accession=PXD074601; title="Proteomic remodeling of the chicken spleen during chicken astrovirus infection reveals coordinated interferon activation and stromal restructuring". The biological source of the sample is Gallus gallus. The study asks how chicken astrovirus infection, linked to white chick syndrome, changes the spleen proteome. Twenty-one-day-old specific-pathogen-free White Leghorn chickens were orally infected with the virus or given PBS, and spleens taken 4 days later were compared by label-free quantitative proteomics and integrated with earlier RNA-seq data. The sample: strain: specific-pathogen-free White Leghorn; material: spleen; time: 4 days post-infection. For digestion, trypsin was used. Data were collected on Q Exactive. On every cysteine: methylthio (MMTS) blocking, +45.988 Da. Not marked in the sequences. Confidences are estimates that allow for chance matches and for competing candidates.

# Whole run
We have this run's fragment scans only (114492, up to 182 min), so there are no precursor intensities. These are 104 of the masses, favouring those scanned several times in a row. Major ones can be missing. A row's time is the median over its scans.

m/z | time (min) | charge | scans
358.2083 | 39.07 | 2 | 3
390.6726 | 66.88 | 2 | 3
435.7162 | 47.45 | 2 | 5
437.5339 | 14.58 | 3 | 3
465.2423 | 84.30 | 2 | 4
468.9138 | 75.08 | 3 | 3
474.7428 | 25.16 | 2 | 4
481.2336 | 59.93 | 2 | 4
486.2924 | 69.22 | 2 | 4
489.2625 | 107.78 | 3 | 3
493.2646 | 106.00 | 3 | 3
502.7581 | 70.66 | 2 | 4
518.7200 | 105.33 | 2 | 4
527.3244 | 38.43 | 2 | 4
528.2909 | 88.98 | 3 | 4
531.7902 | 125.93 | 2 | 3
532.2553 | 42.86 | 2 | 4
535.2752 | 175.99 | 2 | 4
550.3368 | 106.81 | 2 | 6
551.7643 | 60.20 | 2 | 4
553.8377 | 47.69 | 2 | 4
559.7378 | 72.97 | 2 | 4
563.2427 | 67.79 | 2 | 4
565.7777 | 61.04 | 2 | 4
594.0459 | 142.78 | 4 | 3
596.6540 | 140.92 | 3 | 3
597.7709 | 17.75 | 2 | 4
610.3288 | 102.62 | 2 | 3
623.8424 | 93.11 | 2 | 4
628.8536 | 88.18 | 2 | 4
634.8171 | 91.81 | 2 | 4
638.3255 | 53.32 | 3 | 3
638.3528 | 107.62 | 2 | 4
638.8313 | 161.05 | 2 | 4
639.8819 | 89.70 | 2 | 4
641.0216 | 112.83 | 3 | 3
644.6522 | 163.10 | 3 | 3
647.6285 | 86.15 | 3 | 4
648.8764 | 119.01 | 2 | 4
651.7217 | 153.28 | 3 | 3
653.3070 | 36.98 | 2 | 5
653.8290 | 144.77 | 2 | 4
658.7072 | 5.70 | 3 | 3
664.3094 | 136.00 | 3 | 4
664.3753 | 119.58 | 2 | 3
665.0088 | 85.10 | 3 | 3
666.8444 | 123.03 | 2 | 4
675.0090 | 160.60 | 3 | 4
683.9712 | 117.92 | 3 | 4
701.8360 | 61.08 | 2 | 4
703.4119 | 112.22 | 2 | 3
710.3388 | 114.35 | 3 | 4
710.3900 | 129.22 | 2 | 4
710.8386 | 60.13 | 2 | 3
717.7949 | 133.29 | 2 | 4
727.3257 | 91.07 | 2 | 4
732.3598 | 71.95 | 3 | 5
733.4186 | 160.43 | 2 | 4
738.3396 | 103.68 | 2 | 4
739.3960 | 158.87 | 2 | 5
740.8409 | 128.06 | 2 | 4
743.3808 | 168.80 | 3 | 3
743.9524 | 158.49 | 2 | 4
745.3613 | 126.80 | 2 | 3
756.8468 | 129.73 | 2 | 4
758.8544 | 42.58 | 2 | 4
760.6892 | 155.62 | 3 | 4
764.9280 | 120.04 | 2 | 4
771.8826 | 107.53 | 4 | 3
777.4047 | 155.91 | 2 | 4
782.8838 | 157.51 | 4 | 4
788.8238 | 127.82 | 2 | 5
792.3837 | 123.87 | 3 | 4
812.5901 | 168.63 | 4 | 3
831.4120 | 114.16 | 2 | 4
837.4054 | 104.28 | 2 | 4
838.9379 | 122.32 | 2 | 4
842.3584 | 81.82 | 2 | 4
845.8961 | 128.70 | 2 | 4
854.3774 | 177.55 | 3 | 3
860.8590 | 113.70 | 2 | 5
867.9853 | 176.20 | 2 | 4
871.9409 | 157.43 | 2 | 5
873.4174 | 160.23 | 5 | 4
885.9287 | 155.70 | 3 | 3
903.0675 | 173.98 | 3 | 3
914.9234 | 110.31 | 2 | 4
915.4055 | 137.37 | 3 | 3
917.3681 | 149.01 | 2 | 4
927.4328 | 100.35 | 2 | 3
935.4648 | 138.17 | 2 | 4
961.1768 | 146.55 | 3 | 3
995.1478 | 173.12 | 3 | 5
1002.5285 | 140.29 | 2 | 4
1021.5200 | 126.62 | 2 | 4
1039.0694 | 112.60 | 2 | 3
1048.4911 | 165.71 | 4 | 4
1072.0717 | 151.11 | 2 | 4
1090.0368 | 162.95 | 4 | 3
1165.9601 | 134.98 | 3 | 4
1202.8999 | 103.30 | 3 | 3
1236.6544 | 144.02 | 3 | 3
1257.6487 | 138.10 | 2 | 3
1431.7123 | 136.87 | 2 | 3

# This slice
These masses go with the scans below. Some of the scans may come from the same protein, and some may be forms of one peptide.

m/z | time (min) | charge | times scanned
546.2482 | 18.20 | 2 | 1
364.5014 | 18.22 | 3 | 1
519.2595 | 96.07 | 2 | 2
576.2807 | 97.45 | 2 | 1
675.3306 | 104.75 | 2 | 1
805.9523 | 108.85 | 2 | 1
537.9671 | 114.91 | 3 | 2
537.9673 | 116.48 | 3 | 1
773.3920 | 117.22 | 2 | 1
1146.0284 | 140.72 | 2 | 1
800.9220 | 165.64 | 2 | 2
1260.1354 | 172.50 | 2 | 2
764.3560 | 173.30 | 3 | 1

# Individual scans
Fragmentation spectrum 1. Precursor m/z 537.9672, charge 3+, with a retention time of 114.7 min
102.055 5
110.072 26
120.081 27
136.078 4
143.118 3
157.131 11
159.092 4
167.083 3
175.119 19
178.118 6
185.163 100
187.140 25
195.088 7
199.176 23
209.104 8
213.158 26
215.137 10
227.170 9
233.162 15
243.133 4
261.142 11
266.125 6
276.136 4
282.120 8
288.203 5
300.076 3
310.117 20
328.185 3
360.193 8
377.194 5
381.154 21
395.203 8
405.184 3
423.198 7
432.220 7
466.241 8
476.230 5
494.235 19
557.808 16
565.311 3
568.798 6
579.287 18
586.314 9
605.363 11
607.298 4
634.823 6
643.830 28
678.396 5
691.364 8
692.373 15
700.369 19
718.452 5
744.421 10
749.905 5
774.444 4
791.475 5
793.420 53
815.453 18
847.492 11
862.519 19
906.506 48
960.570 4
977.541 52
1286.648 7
Best match: LVIN(deam)GHAITIFQER
ID confidence: confident, 99%
Protein: Glyceraldehyde-3-phosphate dehydrogenase (GAPDH, P00356)
Ions assigned: 102.055 (immonium E), 110.072 (immonium H), 120.081 (immonium F), 175.119 (y1), 185.163 (a2), 195.088 (internal-GH), 209.104 (internal-HA), 213.158 (b2), 215.137 (internal-IT), 266.125 (internal-GHA), 276.136 (internal-FQ), 310.117 (internal-N(deam)GH), 328.185 (internal-VIN(deam)), 381.154 (internal-N(deam)GHA), 423.198 (internal-IN(deam)GH), 432.220 (y3), 557.808 (y9^2), 579.287 (y4), 586.314 (y10^2), 634.823 (y11-18^2), 643.830 (y11^2), 691.364 (y12-18^2), 692.373 (y5), 700.369 (y12^2), 749.905 (y13^2), 793.420 (y6), 906.506 (y7), 977.541 (y8), 1286.648 (y11)

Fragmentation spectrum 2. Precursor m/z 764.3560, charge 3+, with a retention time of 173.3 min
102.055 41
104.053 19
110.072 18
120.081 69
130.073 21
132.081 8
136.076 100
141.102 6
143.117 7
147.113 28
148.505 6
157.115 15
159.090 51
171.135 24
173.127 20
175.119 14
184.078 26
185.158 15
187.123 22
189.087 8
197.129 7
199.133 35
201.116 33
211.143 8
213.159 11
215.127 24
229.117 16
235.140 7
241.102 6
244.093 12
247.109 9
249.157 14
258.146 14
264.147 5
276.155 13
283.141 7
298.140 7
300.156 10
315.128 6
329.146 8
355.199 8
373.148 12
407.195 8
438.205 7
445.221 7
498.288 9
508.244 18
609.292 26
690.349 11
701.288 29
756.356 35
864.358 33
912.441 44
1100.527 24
Best match: WADAGAEYVVESTGVFTTMEK
ID confidence: confident, 99%
Protein: Glyceraldehyde-3-phosphate dehydrogenase (GAPDH, P00356)
Ions assigned: 102.055 (immonium E), 104.053 (immonium M), 120.081 (immonium F), 136.076 (immonium Y), 147.113 (y1), 159.090 (immonium W), 189.087 (internal-ST), 229.117 (internal-VE), 244.093 (internal-DAG), 258.146 (y2-18), 276.155 (y2), 315.128 (internal-ADAG), 329.146 (internal-AGAE), 373.148 (b3), 407.195 (y3), 508.244 (y4), 609.292 (y5), 701.288 (b7), 756.356 (y6), 864.358 (b8), 912.441 (y8), 1100.527 (y10)

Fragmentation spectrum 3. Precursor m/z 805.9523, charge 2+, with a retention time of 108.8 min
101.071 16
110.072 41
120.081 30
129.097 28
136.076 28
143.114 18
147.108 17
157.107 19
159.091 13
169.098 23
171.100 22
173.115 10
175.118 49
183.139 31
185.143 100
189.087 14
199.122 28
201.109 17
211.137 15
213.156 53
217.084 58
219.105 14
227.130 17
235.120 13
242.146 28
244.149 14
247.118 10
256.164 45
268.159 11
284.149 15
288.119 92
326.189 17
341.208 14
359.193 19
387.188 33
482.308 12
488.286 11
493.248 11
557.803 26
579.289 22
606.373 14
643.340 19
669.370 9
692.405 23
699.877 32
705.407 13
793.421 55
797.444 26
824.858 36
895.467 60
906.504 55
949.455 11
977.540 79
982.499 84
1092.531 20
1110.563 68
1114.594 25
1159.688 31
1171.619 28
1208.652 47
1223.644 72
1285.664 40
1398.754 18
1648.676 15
Relative to scan 1, this peptide measures about 0.99 Da lighter. Recurring here: that scan's b2, y1, y4, y6, y7, y8 and y9^2. Shifted by that mass, divided by the ion's charge: that scan's y11 to 1285.664, y11^2 to 643.340, y12^2 to 699.877.
Best match: LVINGHAITIFQER
ID confidence: confident, 99%
Protein: Glyceraldehyde-3-phosphate dehydrogenase (GAPDH, P00356)
Ions assigned: 101.071 (immonium Q), 110.072 (immonium H), 120.081 (immonium F), 157.107 (y1-18), 175.118 (y1), 213.156 (b2), 557.803 (y9^2), 579.289 (y4), 643.340 (y11^2), 699.877 (y12^2), 705.407 (b7), 793.421 (y6), 797.444 (prec-17^2), 906.504 (y7), 977.540 (y8), 1114.594 (y9), 1171.619 (y10), 1285.664 (y11), 1398.754 (y12)

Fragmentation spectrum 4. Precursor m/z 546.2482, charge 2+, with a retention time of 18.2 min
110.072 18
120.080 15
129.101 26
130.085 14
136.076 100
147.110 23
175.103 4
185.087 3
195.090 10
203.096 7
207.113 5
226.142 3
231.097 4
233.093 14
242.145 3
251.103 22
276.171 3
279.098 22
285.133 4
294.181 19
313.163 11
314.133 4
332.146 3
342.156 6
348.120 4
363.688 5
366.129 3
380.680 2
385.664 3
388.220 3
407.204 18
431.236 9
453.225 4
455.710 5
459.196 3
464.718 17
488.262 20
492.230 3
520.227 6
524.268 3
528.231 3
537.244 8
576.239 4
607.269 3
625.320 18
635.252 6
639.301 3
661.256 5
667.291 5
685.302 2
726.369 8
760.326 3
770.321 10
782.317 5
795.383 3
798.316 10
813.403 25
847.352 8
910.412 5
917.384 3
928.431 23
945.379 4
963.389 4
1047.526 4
Best match: YDSTHGHFK
ID confidence: confident, 99%
Protein: Glyceraldehyde-3-phosphate dehydrogenase (GAPDH, P00356)
Ions assigned: 110.072 (immonium H), 120.080 (immonium F), 129.101 (y1-18), 130.085 (y1-17), 136.076 (immonium Y), 195.090 (internal-HG), 251.103 (a2), 276.171 (y2-18), 279.098 (b2), 285.133 (internal-HF), 294.181 (y2), 313.163 (y5^2), 332.146 (internal-HGH), 342.156 (internal-GHF), 348.120 (b3-18), 363.688 (y6^2), 366.129 (b3), 407.204 (y7^2), 431.236 (y3), 455.710 (y8-18^2), 464.718 (y8^2), 488.262 (y4), 537.244 (prec-18^2), 625.320 (y5), 661.256 (b6), 726.369 (y6), 770.321 (a7), 795.383 (y7-18), 798.316 (b7), 813.403 (y7), 910.412 (y8-18), 917.384 (a8), 928.431 (y8), 945.379 (b8)

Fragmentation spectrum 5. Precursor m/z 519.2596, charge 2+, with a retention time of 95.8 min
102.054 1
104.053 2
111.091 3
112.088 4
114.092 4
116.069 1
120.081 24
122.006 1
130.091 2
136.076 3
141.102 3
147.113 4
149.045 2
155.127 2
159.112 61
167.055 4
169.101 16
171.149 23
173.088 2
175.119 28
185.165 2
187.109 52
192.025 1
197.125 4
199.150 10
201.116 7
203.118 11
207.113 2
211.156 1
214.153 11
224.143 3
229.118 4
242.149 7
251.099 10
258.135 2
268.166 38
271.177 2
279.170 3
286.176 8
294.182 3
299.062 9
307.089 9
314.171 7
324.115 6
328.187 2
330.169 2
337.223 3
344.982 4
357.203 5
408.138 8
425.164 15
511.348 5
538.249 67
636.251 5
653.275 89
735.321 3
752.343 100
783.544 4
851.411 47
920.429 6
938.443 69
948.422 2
Best match: VSVVDLTCR
ID confidence: confident, 99%
Protein: Glyceraldehyde-3-phosphate dehydrogenase (GAPDH, P00356)
Ions assigned: 112.088 (immonium R-17), 159.112 (a2), 175.119 (y1), 187.109 (b2), 229.118 (internal-DL), 268.166 (b3-18), 286.176 (b3), 307.089 (y2-17), 314.171 (internal-VVD), 324.115 (y2), 328.187 (internal-VDL), 408.138 (y3-17), 425.164 (y3), 538.249 (y4), 636.251 (y5-17), 653.275 (y5), 735.321 (y6-17), 752.343 (y6), 851.411 (y7), 920.429 (y8-18), 938.443 (y8)

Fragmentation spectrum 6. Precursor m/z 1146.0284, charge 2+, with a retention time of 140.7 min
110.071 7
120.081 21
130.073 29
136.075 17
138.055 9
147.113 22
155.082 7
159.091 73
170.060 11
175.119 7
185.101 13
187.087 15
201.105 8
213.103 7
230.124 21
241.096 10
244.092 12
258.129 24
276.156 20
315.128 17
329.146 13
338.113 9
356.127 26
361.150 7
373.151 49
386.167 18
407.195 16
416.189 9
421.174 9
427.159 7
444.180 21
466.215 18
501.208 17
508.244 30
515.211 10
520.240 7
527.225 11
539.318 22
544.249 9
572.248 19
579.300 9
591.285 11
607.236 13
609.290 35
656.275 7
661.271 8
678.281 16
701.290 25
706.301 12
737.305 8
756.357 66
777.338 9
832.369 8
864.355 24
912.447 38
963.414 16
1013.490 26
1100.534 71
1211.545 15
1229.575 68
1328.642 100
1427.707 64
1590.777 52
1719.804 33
Same neutral mass as scan 2, in a different charge state, but 33 min earlier. Shared peaks include that scan's y1, y2, y3, y4, y5, y6, y8 and y10.
Best match: WADAGAEYVVESTGVFTTMEK
ID confidence: confident, 99%
Protein: Glyceraldehyde-3-phosphate dehydrogenase (GAPDH, P00356)
Ions assigned: 120.081 (immonium F), 136.075 (immonium Y), 147.113 (y1), 159.091 (immonium W), 244.092 (internal-DAG), 258.129 (b2), 276.156 (y2), 315.128 (internal-ADAG), 329.146 (internal-AGAE), 373.151 (b3), 407.195 (y3), 421.174 (internal-GAEY), 444.180 (b4), 501.208 (b5), 508.244 (y4), 544.249 (a6), 572.248 (b6), 591.285 (y5-18), 609.290 (y5), 701.290 (b7), 756.357 (y6), 864.355 (b8), 912.447 (y8), 963.414 (b9), 1013.490 (y9), 1100.534 (y10), 1211.545 (y11-18), 1229.575 (y11), 1328.642 (y12), 1427.707 (y13), 1590.777 (y14), 1719.804 (y15)

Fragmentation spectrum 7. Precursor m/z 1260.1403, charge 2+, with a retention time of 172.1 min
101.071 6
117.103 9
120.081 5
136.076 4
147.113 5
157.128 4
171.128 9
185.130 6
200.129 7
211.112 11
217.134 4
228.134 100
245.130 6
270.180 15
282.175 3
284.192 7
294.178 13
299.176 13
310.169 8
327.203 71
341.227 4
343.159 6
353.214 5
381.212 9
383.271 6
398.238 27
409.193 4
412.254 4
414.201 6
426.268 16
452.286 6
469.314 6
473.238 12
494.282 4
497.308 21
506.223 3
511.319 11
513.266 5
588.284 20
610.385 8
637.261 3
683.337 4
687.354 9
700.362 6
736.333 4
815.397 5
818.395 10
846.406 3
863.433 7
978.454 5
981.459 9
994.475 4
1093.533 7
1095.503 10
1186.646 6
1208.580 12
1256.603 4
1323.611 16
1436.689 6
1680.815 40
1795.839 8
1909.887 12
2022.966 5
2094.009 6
Best match: VQVVAINDPFIDLNYMVYMFK
ID confidence: confident, 99%
Protein: Glyceraldehyde-3-phosphate dehydrogenase (GAPDH, P00356)
Ions assigned: 101.071 (immonium Q), 120.081 (immonium F), 136.076 (immonium Y), 147.113 (y1), 185.130 (internal-AI), 217.134 (internal-PF-28), 228.134 (b2), 245.130 (internal-PF), 270.180 (internal-VVA), 294.178 (y2), 327.203 (b3), 343.159 (internal-IND), 398.238 (internal-QVVA), 414.201 (internal-AIND), 426.268 (b4), 469.314 (a5), 473.238 (internal-DPFI), 497.308 (b5), 506.223 (internal-DLNY), 588.284 (y4), 610.385 (b6), 687.354 (y5), 700.362 (internal-PFIDLN), 818.395 (y6), 981.459 (y7), 1095.503 (y8), 1208.580 (y9), 1323.611 (y10), 1436.689 (y11), 1680.815 (y13), 1795.839 (y14), 1909.887 (y15), 2022.966 (y16), 2094.009 (y17)

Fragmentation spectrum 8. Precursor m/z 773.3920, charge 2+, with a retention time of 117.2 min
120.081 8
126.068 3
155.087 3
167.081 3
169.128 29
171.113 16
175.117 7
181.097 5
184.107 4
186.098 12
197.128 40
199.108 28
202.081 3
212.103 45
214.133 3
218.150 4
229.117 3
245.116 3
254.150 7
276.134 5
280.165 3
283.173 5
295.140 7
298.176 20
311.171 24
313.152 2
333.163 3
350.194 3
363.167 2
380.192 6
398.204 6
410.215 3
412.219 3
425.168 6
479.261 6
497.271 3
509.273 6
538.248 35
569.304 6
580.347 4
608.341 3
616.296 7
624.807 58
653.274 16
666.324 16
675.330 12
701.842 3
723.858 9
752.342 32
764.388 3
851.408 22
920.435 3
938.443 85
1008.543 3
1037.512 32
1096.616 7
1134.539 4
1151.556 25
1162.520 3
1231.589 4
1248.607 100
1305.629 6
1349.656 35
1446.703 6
Against scan 5, the neutral mass is about 508.26 Da heavier. Shared peaks include that scan's y1, y3, y4, y5, y6, y7 and y8.
Best match: VPTPNVSVVDLTCR
ID confidence: confident, 99%
Protein: Glyceraldehyde-3-phosphate dehydrogenase (GAPDH, P00356)
Ions assigned: 171.113 (internal-PT-28), 175.117 (y1), 181.097 (internal-PT-18), 184.107 (internal-PN-28), 197.128 (b2), 199.108 (internal-PT), 212.103 (internal-PN), 229.117 (internal-DL), 280.165 (b3-18), 295.140 (internal-TPN-18), 298.176 (b3), 311.171 (internal-PNV), 313.152 (internal-TPN), 398.204 (internal-PNVS), 412.219 (internal-TPNV), 425.168 (y3), 497.271 (internal-PNVSV), 509.273 (b5), 538.248 (y4), 580.347 (a6), 608.341 (b6), 616.296 (y11-17^2), 624.807 (y11^2), 653.274 (y5), 666.324 (y12-18^2), 675.330 (y12^2), 723.858 (y13^2), 752.342 (y6), 764.388 (prec-18^2), 851.408 (y7), 920.435 (y8-18), 938.443 (y8), 1008.543 (b10), 1037.512 (y9), 1151.556 (y10), 1231.589 (y11-17), 1248.607 (y11), 1349.656 (y12), 1446.703 (y13)

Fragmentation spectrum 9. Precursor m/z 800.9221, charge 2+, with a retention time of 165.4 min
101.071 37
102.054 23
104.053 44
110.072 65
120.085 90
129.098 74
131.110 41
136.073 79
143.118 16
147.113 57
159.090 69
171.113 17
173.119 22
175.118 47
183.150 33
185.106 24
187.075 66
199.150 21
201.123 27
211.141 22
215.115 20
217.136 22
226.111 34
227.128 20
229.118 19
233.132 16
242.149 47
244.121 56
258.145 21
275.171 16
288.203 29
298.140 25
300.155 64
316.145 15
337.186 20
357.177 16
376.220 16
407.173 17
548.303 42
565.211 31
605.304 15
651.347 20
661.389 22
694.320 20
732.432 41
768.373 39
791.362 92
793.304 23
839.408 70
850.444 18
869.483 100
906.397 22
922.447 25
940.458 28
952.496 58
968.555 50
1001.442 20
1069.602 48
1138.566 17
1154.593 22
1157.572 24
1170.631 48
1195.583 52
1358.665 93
Best match: EGLMTTVHAITATQK
ID confidence: confident, 99%
Protein: Glyceraldehyde-3-phosphate dehydrogenase (GAPDH, P00356)
Ions assigned: 101.071 (immonium Q), 102.054 (a1), 104.053 (immonium M), 110.072 (immonium H), 147.113 (y1), 187.075 (b2), 258.145 (y2-17), 275.171 (y2), 300.155 (b3), 376.220 (y3), 548.303 (y5), 651.347 (y12^2), 661.389 (y6), 732.432 (y7), 869.483 (y8), 922.447 (b9-18), 940.458 (b9), 968.555 (y9), 1069.602 (y10), 1154.593 (b11)

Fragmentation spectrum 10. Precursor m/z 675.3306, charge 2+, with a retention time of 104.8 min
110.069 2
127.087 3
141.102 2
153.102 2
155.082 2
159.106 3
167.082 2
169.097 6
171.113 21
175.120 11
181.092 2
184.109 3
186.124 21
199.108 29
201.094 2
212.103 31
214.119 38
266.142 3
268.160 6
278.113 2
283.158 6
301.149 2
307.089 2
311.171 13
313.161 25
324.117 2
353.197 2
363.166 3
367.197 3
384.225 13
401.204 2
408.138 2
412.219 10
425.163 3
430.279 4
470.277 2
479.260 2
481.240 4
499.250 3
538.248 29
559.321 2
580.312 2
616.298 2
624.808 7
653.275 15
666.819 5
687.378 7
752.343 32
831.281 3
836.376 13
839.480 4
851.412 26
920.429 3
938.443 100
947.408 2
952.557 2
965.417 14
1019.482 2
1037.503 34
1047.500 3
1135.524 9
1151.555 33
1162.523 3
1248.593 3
Compared with scan 8, this peptide measures about 196.12 Da lighter. Shared peaks include scan 8's y4, y5, y6, y7, y8, y9, y10 and y11^2. Shifted by that mass: scan 8's b6 to 412.219 (b4 here).
Best match: TPNVSVVDLTCR
ID confidence: confident, 99%
Protein: Glyceraldehyde-3-phosphate dehydrogenase (GAPDH, P00356)
Ions assigned: 171.113 (a2), 175.120 (y1), 184.109 (internal-PN-28), 186.124 (internal-NV-28), 199.108 (b2), 212.103 (internal-PN), 214.119 (internal-NV), 301.149 (internal-NVS), 307.089 (y2-17), 311.171 (internal-PNV), 324.117 (y2), 384.225 (a4), 401.204 (internal-SVVD), 408.138 (y3-17), 412.219 (b4), 425.163 (y3), 481.240 (b5-18), 499.250 (b5), 538.248 (y4), 580.312 (b6-18), 616.298 (y11-17^2), 624.808 (y11^2), 653.275 (y5), 666.819 (prec-17^2), 752.343 (y6), 851.412 (y7), 920.429 (y8-18), 938.443 (y8), 1037.503 (y9), 1151.555 (y10)

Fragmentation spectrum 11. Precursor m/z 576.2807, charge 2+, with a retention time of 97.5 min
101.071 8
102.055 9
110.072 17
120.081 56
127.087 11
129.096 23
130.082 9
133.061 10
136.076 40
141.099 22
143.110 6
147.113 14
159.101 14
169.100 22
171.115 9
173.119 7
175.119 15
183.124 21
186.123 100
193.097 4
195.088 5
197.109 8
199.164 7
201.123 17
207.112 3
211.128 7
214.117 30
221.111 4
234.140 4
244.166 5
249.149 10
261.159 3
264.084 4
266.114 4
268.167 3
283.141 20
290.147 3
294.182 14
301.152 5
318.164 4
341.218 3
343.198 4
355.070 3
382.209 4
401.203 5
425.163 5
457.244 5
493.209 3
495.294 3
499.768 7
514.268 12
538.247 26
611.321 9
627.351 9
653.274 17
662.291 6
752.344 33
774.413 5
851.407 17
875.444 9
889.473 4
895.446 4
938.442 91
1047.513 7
Relative to scan 5, this peptide measures about 114.04 Da heavier. Shared peaks include scan 5's y1, y3, y4, y5, y6, y7 and y8. Shifted by that mass: that scan's b2 to 301.152 (b3 here).
Best match: NVSVVDLTCR
ID confidence: confident, 99%
Protein: Glyceraldehyde-3-phosphate dehydrogenase (GAPDH, P00356)
Ions assigned: 175.119 (y1), 186.123 (a2), 214.117 (b2), 283.141 (b3-18), 301.152 (b3), 382.209 (b4-18), 401.203 (internal-SVVD), 425.163 (y3), 538.247 (y4), 653.274 (y5), 752.344 (y6), 851.407 (y7), 938.442 (y8)

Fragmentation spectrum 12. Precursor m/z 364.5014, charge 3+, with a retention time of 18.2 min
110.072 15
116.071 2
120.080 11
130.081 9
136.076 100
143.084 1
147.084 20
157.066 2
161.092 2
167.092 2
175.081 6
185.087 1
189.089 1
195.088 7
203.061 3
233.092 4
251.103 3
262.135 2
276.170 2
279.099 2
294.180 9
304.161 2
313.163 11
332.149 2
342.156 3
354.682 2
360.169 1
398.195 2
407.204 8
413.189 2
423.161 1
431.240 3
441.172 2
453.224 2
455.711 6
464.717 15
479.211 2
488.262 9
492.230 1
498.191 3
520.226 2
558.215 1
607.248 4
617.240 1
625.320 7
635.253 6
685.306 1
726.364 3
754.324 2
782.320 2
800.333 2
The same neutral mass as scan 4, in a different charge state and at about the same time. The peaks in common include that scan's y2, y3, y4, y5, y5^2, y6, y7^2 and y8^2.
Best match: YDSTHGHFK
ID confidence: confident, 99%
Protein: Glyceraldehyde-3-phosphate dehydrogenase (GAPDH, P00356)
Ions assigned: 110.072 (immonium H), 120.080 (immonium F), 136.076 (immonium Y), 161.092 (internal-ST-28), 167.092 (internal-HG-28), 189.089 (internal-ST), 195.088 (internal-HG), 251.103 (a2), 276.170 (y2-18), 279.099 (b2), 294.180 (y2), 313.163 (y5^2), 332.149 (internal-HGH), 342.156 (internal-GHF), 354.682 (y6-18^2), 398.195 (y7-18^2), 407.204 (y7^2), 431.240 (y3), 441.172 (internal-DSTH), 455.711 (y8-18^2), 464.717 (y8^2), 479.211 (internal-HGHF), 488.262 (y4), 625.320 (y5), 726.364 (y6)

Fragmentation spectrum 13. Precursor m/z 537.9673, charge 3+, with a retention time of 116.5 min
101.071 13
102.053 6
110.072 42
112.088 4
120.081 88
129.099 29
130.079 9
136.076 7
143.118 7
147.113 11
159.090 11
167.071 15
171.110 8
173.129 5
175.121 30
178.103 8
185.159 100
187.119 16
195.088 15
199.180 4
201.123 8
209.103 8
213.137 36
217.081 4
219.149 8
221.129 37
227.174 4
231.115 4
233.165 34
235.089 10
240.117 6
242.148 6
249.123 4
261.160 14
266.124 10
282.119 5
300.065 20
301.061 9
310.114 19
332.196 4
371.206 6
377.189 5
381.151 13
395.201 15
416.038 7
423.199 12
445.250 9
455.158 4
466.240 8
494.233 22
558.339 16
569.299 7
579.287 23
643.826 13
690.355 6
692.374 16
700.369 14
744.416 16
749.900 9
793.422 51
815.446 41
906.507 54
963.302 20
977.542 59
The same precursor as scan 1, but 2 min later. Recurring here: that scan's y4, y5, y6, y7, y8, y11^2, y12^2 and y13^2.
Best match: LVIN(deam)GHAITIFQER
ID confidence: fairly confident, 95%
Protein: Glyceraldehyde-3-phosphate dehydrogenase (GAPDH, P00356)
Ions assigned: 101.071 (immonium Q), 110.072 (immonium H), 112.088 (immonium R-17), 120.081 (immonium F), 175.121 (y1), 266.124 (internal-GHA), 310.114 (internal-N(deam)GH), 381.151 (internal-N(deam)GHA), 423.199 (internal-IN(deam)GH), 445.250 (y7-17^2), 579.287 (y4), 643.826 (y11^2), 692.374 (y5), 700.369 (y12^2), 749.900 (y13^2), 793.422 (y6), 906.507 (y7), 977.542 (y8)

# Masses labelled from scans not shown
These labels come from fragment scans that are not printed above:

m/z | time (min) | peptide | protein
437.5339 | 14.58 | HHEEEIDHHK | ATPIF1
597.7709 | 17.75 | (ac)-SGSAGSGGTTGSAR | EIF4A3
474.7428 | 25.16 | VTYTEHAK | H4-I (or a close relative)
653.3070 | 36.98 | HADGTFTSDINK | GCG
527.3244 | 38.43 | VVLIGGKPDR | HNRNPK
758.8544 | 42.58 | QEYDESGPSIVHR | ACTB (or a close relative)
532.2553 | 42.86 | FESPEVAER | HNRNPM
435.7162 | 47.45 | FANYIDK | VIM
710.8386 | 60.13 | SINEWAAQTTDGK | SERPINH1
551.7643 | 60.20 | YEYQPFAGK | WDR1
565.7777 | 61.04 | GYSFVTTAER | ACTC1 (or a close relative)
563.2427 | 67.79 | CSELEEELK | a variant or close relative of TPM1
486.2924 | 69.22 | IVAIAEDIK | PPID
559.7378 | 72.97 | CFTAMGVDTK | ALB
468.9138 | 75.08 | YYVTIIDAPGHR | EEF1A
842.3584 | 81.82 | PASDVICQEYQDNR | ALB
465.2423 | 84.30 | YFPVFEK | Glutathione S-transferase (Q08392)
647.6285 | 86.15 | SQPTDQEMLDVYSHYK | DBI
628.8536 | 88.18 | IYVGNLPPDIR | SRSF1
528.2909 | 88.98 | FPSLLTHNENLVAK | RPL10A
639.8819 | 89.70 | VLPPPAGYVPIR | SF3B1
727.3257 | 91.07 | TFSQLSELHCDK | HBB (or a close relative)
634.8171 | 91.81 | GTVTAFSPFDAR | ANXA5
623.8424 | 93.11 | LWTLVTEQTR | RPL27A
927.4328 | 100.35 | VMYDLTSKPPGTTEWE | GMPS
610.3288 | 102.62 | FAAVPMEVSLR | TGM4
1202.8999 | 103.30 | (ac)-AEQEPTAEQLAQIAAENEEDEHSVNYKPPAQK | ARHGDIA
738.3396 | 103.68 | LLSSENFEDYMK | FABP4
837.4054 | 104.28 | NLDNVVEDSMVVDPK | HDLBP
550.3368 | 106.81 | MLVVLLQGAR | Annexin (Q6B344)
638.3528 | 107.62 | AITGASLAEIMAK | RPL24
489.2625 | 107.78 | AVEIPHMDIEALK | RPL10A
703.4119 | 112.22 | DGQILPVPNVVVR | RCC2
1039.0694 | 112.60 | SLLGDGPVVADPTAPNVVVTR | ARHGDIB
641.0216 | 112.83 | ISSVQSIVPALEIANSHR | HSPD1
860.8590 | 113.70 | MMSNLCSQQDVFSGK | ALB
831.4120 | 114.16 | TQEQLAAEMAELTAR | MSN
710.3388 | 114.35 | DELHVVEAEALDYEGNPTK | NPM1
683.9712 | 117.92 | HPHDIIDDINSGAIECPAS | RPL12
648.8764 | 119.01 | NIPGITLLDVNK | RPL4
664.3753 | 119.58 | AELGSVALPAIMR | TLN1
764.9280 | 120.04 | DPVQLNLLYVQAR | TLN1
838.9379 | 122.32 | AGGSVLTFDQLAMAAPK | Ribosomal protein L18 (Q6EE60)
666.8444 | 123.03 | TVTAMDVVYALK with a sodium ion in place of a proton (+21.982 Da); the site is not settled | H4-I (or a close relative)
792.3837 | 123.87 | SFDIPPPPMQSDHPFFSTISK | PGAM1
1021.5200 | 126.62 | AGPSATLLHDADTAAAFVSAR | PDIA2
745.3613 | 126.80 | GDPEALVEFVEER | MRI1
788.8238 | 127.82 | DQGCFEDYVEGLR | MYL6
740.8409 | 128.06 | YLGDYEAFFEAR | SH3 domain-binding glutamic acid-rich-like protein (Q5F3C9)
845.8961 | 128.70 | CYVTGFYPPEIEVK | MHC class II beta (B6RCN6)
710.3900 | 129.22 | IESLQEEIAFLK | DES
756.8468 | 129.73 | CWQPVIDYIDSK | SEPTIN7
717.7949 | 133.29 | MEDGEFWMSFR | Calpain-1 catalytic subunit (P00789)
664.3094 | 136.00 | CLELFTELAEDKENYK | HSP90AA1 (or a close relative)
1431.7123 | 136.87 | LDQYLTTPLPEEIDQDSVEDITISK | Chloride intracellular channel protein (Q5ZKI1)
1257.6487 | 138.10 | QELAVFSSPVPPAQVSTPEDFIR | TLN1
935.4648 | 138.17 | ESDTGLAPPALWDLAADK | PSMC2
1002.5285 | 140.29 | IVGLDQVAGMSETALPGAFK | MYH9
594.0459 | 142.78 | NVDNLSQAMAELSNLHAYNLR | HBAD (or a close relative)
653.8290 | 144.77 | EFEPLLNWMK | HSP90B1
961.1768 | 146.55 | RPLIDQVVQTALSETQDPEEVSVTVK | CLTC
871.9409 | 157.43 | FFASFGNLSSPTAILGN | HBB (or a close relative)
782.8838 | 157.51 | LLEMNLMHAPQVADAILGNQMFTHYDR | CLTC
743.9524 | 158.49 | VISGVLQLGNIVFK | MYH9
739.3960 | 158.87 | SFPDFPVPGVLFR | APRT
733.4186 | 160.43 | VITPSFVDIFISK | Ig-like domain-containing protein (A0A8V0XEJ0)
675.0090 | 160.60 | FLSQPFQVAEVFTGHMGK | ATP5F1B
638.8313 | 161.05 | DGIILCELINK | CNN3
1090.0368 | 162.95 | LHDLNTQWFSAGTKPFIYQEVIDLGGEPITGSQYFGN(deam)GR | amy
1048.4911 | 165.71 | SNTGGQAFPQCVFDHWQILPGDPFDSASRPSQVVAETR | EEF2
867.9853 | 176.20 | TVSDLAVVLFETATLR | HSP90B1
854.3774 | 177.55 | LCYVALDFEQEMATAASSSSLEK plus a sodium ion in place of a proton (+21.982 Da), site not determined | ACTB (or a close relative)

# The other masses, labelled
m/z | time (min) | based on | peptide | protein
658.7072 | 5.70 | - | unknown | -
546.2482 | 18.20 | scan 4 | YDSTHGHFK | GAPDH
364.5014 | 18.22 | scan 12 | YDSTHGHFK | GAPDH
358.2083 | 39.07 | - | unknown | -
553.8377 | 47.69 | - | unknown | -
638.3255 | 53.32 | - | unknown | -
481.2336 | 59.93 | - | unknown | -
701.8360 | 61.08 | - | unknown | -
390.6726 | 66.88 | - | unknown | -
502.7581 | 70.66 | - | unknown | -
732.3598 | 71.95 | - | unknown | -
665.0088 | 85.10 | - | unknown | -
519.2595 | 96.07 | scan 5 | VSVVDLTCR | GAPDH
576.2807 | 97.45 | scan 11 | NVSVVDLTCR | GAPDH
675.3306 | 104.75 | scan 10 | TPNVSVVDLTCR | GAPDH
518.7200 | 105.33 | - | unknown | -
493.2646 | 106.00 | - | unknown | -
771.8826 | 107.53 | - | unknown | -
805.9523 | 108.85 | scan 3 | LVINGHAITIFQER | GAPDH
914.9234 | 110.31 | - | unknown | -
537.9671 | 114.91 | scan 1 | LVIN(deam)GHAITIFQER | GAPDH
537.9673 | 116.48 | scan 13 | LVIN(deam)GHAITIFQER | GAPDH
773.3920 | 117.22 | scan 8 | VPTPNVSVVDLTCR | GAPDH
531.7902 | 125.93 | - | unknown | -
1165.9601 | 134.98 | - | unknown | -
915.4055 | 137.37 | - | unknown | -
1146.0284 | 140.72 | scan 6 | WADAGAEYVVESTGVFTTMEK | GAPDH
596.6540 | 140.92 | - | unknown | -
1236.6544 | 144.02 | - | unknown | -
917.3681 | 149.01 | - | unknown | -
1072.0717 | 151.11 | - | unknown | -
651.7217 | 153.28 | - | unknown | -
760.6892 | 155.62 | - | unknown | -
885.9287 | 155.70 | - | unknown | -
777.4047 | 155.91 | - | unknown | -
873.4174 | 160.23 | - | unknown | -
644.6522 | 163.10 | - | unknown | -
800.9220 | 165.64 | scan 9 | EGLMTTVHAITATQK | GAPDH
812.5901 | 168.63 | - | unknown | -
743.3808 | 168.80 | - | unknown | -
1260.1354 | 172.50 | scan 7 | VQVVAINDPFIDLNYMVYMFK | GAPDH
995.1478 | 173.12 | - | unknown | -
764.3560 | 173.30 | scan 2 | WADAGAEYVVESTGVFTTMEK | GAPDH
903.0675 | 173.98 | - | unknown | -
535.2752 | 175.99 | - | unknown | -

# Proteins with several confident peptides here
- Scans 1, 2, 3, 4, 5, 6, 7, 8, 9, 10, 11, 12 and 13: 9 peptides of Glyceraldehyde-3-phosphate dehydrogenase (GAPDH, P00356). These scans cover residues 26-55, 65-78, 85-105, 170-184 and 233-246 of its 333 residues.